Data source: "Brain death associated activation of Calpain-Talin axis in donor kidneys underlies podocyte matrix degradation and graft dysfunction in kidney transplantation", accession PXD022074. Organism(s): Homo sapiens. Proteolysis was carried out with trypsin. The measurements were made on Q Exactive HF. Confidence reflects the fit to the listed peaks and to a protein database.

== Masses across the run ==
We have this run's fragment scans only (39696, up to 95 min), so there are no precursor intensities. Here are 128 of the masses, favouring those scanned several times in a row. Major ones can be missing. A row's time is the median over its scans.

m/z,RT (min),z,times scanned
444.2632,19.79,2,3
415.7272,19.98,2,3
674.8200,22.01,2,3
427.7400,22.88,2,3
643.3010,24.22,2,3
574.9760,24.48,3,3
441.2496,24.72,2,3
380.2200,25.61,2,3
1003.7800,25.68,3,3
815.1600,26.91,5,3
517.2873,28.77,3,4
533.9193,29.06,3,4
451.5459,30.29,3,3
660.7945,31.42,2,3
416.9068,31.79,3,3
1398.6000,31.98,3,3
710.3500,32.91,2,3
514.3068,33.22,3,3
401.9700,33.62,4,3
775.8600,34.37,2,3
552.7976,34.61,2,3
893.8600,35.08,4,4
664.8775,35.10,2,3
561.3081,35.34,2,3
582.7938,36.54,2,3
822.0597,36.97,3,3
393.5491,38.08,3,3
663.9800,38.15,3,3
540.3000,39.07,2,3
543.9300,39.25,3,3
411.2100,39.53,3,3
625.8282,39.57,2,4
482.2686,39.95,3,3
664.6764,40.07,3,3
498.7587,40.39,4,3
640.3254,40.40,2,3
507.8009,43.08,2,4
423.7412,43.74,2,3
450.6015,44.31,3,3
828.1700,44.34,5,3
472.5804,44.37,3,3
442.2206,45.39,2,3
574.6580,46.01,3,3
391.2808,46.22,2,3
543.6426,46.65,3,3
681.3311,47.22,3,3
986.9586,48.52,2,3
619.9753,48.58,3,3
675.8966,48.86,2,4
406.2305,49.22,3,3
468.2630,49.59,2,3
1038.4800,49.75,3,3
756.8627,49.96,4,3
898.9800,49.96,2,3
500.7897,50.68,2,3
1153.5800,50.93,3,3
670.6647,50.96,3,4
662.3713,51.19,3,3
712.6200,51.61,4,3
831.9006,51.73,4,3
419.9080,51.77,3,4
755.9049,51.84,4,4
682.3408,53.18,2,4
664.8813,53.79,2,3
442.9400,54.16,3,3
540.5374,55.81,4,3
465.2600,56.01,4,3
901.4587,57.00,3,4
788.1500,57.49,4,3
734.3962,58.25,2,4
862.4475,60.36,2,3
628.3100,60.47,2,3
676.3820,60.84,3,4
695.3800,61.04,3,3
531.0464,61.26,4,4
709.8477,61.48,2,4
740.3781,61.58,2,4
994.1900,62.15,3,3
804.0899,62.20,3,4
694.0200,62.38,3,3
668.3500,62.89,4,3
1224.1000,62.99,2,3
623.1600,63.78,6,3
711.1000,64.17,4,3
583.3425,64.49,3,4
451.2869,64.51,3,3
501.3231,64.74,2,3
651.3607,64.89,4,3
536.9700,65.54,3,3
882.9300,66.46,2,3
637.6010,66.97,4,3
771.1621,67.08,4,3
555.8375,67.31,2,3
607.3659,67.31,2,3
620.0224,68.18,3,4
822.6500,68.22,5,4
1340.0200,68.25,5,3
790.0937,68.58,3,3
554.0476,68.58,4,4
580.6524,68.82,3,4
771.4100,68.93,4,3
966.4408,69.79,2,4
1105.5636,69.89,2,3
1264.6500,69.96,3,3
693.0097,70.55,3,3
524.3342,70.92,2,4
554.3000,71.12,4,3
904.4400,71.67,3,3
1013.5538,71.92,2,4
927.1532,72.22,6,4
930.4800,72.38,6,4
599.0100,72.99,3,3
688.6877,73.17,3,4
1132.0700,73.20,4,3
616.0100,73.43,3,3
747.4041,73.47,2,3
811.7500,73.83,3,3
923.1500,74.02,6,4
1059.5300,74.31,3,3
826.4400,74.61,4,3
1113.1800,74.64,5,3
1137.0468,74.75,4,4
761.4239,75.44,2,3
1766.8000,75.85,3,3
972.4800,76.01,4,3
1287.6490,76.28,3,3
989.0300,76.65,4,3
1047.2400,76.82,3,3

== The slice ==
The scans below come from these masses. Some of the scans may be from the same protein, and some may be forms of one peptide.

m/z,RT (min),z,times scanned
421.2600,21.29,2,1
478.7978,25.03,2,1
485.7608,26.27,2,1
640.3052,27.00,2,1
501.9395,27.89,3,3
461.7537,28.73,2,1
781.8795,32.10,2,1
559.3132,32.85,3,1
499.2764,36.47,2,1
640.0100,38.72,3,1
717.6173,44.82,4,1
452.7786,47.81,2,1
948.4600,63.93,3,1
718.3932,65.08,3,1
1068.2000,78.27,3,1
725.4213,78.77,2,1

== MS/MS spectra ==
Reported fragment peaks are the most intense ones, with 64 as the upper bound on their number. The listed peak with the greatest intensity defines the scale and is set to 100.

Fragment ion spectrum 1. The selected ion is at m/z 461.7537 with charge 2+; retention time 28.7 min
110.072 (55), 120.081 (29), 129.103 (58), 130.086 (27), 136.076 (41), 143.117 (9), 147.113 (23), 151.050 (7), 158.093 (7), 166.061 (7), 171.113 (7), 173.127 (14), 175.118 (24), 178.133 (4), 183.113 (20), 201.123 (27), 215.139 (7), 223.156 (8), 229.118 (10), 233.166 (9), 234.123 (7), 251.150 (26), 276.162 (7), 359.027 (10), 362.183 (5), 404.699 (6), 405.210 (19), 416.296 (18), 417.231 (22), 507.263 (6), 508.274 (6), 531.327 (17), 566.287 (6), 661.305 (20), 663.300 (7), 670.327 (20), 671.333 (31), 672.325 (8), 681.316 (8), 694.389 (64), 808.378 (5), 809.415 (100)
Fragment annotation: 809.415 (y6) | 694.389 (y5) | 129.103 (y1-H2O) | 136.076 (imm Y) | 130.086 (y1-NH3) | 201.123 (a2) | 147.113 (y1) | 405.210 (y6++) | 416.296 (y3) | 531.327 (y4) | 229.118 (b2) | 663.300 (b5)
Best hit: IDYDRIK (very likely, 95%)
From: Transcription elongation factor SPT5 (SUPT5H, O00267) (or a close relative)

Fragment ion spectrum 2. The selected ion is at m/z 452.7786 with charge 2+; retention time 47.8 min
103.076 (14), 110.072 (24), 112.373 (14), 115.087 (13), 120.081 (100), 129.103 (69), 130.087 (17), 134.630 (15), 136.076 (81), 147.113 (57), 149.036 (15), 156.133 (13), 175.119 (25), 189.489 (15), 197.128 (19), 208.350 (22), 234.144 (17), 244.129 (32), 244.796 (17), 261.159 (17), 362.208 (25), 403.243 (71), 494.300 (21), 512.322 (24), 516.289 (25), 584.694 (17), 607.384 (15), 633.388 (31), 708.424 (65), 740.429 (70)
Fragment annotation: 120.081 (imm F) | 403.243 (y7++) | 740.429 (b7-H2O) | 129.103 (y1-H2O) | 708.424 (y6) | 147.113 (y1) | 362.208 (internal TIF) | 494.300 (y4) | 197.128 (b2) | 130.087 (y1-NH3) | 234.144 (y2) | 261.159 (internal IF) | 607.384 (y5)
Best hit: VPTIFLSK (near certain, 99%)
From: Phosphofurin acidic cluster sorting protein 1 (PACS1, Q6VY07)

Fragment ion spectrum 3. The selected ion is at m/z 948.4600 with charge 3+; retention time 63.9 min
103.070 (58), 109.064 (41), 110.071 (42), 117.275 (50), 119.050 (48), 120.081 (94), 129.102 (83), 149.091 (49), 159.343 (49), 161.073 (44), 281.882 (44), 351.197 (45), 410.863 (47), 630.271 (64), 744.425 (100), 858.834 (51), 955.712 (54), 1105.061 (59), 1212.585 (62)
Fragment annotation: no assignments
Best hit: not identified

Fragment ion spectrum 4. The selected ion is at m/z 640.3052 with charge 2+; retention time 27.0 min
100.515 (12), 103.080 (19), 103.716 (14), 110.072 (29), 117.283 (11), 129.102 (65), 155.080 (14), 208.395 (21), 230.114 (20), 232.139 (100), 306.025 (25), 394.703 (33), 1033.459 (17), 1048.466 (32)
Fragment annotation: 232.139 (y2) | 394.703 (y7++) | 1048.466 (b9) | 230.114 (b2) | 1033.459 (y9-NH3)
Best hit: TQFDEGRVDGR (very likely, 90%)
From: Liprin-beta-1 (PPFIBP1, Q86W92)

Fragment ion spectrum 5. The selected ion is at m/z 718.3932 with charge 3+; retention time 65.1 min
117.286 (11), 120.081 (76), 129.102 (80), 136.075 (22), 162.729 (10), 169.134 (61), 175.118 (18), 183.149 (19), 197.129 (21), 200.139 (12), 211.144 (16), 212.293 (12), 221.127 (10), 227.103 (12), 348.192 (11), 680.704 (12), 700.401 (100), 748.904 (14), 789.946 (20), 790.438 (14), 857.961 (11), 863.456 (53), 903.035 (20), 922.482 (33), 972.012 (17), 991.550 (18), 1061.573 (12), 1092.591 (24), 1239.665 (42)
Fragment annotation: 700.401 (y6) | 120.081 (imm F) | 169.134 (internal PV-CO) | 863.456 (y7) | 1239.665 (y10) | 922.482 (y16++) | 1092.591 (y9) | 136.075 (imm Y) | 197.129 (internal PV) | 183.149 (a2) | 175.118 (y1) | 991.550 (y8) | 972.012 (y17++) | 211.144 (b2) | 748.904 (y13++) | 227.103 (internal PE) | 1061.573 (b10) | 857.961 (y15++) | 348.192 (internal VFT)
Best hit: LPVEAFSAVFTKYPESLVR (near certain, 99%)
From: Patatin-like phospholipase domain-containing protein 6 (PNPLA6, Q8IY17)

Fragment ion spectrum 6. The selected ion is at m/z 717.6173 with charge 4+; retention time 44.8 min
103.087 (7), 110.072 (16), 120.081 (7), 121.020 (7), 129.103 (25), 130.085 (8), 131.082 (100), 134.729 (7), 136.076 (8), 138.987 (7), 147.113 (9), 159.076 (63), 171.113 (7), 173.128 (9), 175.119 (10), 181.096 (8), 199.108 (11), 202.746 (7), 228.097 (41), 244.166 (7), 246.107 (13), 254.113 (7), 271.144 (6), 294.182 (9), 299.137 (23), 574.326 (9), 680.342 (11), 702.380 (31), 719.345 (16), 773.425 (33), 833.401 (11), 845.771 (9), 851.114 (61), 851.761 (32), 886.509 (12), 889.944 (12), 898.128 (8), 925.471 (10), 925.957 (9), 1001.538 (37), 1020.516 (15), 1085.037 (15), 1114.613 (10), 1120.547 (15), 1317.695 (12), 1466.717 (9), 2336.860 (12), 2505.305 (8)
Fragment annotation: 131.082 (a2) | 159.076 (b2) | 851.114 (y24+++) | 228.097 (b3-H2O) | 1001.538 (y10) | 773.425 (y8) | 702.380 (y7) | 129.103 (y1-H2O) | 299.137 (b4-H2O) | 110.072 (imm H) | 1085.037 (y20++) | 1120.547 (y21++) | 1020.516 (y19++) | 246.107 (b3) | 886.509 (y9) | 199.108 (internal PT) | 1114.613 (y11) | 147.113 (y1) | 574.326 (y5) | 130.085 (y1-NH3) | 181.096 (internal PT-H2O) | 244.166 (y2) | 171.113 (internal PT-CO)
Best hit: SASAPTLAETEKETAEHLDLAGASSRPK (near certain, 99%)
From: a variant or close relative of Liprin-beta-1 (PPFIBP1, Q86W92)

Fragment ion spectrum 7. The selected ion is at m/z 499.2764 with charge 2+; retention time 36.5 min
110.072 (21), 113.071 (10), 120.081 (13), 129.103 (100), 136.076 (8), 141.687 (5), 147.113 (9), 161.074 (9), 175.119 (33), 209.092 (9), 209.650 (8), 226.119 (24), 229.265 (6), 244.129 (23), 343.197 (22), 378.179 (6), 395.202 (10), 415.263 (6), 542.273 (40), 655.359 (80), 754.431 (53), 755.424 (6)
Fragment annotation: 655.359 (y5) | 754.431 (y6) | 542.273 (y4) | 175.119 (y1) | 226.119 (b2-H2O) | 244.129 (b2) | 343.197 (b3) | 120.081 (imm F) | 395.202 (y3) | 136.076 (imm Y) | 378.179 (y3-NH3)
Best hit: DKVLFYGR (near certain, 99%)
From: Patatin-like phospholipase domain-containing protein 6 (PNPLA6, Q8IY17)

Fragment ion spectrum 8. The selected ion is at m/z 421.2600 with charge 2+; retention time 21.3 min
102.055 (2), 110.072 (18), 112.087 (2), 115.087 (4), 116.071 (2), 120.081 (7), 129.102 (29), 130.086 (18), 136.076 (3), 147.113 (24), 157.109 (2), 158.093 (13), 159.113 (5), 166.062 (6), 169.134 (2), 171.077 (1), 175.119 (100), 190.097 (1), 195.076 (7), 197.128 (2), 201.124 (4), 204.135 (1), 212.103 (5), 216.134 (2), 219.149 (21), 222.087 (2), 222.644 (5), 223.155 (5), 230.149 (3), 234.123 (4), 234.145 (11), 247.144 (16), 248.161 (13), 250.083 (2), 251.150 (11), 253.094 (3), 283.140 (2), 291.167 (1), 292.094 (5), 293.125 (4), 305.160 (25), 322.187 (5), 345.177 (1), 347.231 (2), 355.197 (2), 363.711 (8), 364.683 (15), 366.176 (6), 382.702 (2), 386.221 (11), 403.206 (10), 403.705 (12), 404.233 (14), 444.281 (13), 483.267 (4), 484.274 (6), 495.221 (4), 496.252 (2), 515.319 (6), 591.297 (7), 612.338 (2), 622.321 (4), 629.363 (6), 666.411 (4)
Fragment annotation: 129.102 (y1-H2O) | 147.113 (y1) | 130.086 (y1-NH3) | 444.281 (y4) | 234.145 (y2) | 222.644 (y4++) | 230.149 (b2) | 347.231 (y3) | 216.134 (y2-H2O)
Best hit: TKAPPLSK (likely, 80%) / TKPAPLSK (long shot, 10%)
The order of two neighbouring residues is in doubt.
From: Probable ATP-dependent RNA helicase DHX37 (DHX37, Q8IY37), if the peptide is right

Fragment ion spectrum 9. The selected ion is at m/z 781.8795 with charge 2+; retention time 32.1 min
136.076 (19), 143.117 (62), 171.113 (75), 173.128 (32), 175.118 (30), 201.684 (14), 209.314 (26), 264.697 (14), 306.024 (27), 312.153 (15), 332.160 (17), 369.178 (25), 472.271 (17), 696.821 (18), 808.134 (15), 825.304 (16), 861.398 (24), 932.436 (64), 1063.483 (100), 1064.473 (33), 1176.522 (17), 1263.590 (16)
Fragment annotation: 1063.483 (y9) | 171.113 (b2) | 932.436 (y8) | 143.117 (a2) | 175.118 (y1) | 369.178 (b4-H2O) | 861.398 (y7) | 696.821 (y12++) | 332.160 (internal SLM) | 1263.590 (y11)
Best hit: AVESLMAANEEKDR (very likely, 90%)
From: Liprin-beta-1 (PPFIBP1, Q86W92)

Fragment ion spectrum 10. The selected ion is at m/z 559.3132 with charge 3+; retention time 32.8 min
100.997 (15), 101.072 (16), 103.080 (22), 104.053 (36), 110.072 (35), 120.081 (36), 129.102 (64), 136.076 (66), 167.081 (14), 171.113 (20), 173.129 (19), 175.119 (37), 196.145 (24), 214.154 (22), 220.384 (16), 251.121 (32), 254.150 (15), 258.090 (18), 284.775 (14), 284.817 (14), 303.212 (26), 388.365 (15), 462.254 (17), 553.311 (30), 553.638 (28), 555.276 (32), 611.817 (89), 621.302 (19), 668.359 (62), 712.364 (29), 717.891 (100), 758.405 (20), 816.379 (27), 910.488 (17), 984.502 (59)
Fragment annotation: 717.891 (y13++) | 611.817 (y11++) | 668.359 (y12++) | 175.119 (y1) | 110.072 (imm H) | 555.276 (y10++) | 553.311 (p-H2O+++) | 553.638 (p-NH3+++) | 816.379 (y8) | 214.154 (a2) | 101.072 (a1)
Best hit: QLVLLHREEGAGPTR (very likely, 90%)
From: Patatin-like phospholipase domain-containing protein 6 (PNPLA6, Q8IY17)

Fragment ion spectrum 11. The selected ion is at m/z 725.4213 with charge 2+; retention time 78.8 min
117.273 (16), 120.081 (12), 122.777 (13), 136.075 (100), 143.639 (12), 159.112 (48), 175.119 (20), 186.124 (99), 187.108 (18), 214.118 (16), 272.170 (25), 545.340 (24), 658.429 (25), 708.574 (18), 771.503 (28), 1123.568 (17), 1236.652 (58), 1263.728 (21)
Fragment annotation: 136.075 (imm Y) | 159.112 (a2) | 771.503 (y7) | 658.429 (y6) | 545.340 (y5) | 1263.728 (y11) | 175.119 (y1) | 187.108 (b2)
Best hit: SVYTDILIGLLSR (very likely, 90%)
From: Probable ATP-dependent RNA helicase DHX37 (DHX37, Q8IY37)

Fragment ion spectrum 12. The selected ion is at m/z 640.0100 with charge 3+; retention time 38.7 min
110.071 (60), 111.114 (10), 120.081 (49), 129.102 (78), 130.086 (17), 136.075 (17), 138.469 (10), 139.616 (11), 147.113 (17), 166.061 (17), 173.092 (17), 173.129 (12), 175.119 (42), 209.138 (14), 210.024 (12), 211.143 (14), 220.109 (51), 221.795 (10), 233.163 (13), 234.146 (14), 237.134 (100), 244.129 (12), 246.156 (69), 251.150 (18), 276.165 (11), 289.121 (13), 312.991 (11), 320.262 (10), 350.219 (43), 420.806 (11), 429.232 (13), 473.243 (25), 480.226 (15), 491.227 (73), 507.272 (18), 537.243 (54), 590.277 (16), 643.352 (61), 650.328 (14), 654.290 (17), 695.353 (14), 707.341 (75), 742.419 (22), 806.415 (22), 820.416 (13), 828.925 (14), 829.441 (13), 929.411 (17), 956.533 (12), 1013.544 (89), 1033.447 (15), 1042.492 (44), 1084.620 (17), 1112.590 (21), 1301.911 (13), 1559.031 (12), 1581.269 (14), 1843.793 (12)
Fragment annotation: 1013.544 (b11) | 707.341 (y7) | 643.352 (y7-CH4SO) | 537.243 (y5) | 175.119 (y1) | 473.243 (y10-NH3++) | 806.415 (y8) | 742.419 (y8-CH4SO) | 1112.590 (b12) | 507.272 (b11++) | 173.092 (b2) | 480.226 (y4) | 650.328 (y6) | 429.232 (b9++) | 244.129 (internal SVG) | 956.533 (b10)
Best hit: TASARPVSSVGVVGLGTM[+15.9949]GR (near certain, 99%)
From: Peroxisomal bifunctional enzyme (EHHADH, Q08426)

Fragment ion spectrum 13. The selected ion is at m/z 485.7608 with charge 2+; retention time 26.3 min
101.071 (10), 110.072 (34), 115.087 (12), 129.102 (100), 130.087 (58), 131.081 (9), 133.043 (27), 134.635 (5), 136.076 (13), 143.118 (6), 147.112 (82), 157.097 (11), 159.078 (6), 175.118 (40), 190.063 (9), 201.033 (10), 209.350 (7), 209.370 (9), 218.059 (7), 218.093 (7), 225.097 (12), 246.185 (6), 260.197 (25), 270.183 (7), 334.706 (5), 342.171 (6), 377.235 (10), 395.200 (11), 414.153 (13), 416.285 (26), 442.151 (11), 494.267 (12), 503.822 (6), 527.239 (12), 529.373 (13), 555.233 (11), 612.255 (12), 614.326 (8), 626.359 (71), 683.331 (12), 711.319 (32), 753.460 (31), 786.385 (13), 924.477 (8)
Fragment annotation: 129.102 (y1-H2O) | 147.112 (y1) | 130.087 (y1-NH3) | 110.072 (imm H) | 711.319 (b7) | 753.460 (y7) | 133.043 (imm C(cam)) | 416.285 (y4) | 260.197 (y2) | 414.153 (a4) | 529.373 (y5) | 527.239 (a5) | 683.331 (a7) | 225.097 (internal SH) | 612.255 (b6) | 157.097 (internal GV) | 442.151 (b4) | 555.233 (b5) | 377.235 (y7++) | 190.063 (a2) | 218.059 (b2) | 270.183 (internal IGV)
Best hit: GC[+57.0215]SHIGVLK (near certain, 99%)
From: Patatin-like phospholipase domain-containing protein 6 (PNPLA6, Q8IY17)

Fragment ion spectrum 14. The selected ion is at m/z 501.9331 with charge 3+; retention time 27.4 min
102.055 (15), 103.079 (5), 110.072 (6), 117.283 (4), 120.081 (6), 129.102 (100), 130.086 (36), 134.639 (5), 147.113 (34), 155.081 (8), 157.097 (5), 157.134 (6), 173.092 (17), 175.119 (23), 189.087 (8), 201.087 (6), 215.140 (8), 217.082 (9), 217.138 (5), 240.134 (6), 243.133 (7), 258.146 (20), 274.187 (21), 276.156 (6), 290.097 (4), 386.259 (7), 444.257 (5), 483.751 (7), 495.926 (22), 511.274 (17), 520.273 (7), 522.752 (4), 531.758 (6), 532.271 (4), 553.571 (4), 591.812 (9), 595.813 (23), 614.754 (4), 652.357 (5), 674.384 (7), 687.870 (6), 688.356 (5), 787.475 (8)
Fragment annotation: 129.102 (y1-H2O) | 130.086 (y1-NH3) | 147.113 (y1) | 595.813 (y9++) | 495.926 (p-H2O+++) | 258.146 (y2-H2O) | 173.092 (a2) | 102.055 (a1) | 215.140 (internal LE-CO) | 483.751 (b8-H2O++) | 520.273 (y4) | 243.133 (internal LE) | 687.870 (y11++) | 531.758 (y8++) | 201.087 (b2) | 276.156 (y2) | 652.357 (y10++) | 522.752 (y8-H2O++)
Best hit: EALKQREEMLEK (near certain, 99%)
From: Leucine-rich repeat flightless-interacting protein 1 (LRRFIP1, Q32MZ4)

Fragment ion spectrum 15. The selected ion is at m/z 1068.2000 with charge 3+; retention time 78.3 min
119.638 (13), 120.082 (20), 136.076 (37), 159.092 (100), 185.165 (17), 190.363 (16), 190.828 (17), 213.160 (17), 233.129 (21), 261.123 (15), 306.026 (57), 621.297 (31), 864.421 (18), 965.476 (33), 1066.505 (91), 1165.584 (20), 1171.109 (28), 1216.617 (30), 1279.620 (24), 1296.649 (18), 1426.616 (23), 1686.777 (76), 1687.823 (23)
Fragment annotation: 159.092 (imm W) | 1066.505 (y10) | 136.076 (imm Y) | 965.476 (y9) | 621.297 (internal PYFNV) | 1216.617 (b10) | 1279.620 (y12) | 233.129 (internal PY-CO) | 1165.584 (y11) | 120.082 (imm F) | 864.421 (y8) | 261.123 (internal PY)
Best hit: VFQDKQIEDLWLPYFNVTTDITASAMR isolated at M+1 (toss-up, 55%)
From: Patatin-like phospholipase domain-containing protein 6 (PNPLA6, Q8IY17), if the peptide is right

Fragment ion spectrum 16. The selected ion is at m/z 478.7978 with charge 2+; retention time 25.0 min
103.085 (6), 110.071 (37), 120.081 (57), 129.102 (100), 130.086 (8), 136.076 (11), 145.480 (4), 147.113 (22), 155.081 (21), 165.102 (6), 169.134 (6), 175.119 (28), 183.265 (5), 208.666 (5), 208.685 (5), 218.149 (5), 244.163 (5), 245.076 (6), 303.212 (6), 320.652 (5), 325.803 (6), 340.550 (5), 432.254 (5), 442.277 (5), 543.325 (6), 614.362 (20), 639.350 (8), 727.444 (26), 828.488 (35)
Fragment annotation: 828.488 (y8) | 175.119 (y1) | 727.444 (y7) | 614.362 (y6) | 543.325 (y5) | 442.277 (y4)
Best hit: KTLATPAVR (near certain, 99%)
From: Lipoamide acyltransferase component of branched-chain alpha-keto acid dehydrogenase complex, mitochondrial (DBT, P11182)

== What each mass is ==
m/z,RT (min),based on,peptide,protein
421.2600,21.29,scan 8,TKAPPLSK (uncertain),"DHX37, if the peptide is right"
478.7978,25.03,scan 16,KTLATPAVR,DBT
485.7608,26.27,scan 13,GC[+57.0215]SHIGVLK,PNPLA6
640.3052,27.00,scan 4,TQFDEGRVDGR,PPFIBP1
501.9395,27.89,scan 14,EALKQREEMLEK,LRRFIP1
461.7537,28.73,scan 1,IDYDRIK,SUPT5H (or a close relative)
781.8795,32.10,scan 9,AVESLMAANEEKDR,PPFIBP1
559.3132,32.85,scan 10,QLVLLHREEGAGPTR,PNPLA6
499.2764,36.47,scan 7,DKVLFYGR,PNPLA6
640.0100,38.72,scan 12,TASARPVSSVGVVGLGTM[+15.9949]GR,EHHADH
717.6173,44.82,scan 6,SASAPTLAETEKETAEHLDLAGASSRPK,a variant or close relative of PPFIBP1
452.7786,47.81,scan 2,VPTIFLSK,PACS1
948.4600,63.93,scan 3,unknown,-
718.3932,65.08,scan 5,LPVEAFSAVFTKYPESLVR,PNPLA6
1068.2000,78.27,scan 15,VFQDKQIEDLWLPYFNVTTDITASAMR isolated at M+1 (uncertain),"PNPLA6, if the peptide is right"
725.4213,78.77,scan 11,SVYTDILIGLLSR,DHX37

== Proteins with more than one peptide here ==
- Scans 4, 6 and 9: 3 peptides of Liprin-beta-1 (PPFIBP1, Q86W92) or of its close relatives.
- Scans 5, 7, 10 and 13: 4 peptides of Patatin-like phospholipase domain-containing protein 6 (PNPLA6, Q8IY17). These scans cover residues 102-109, 296-314, 903-917 and 990-998 of its 1375 residues. Scan 15 may belong here too.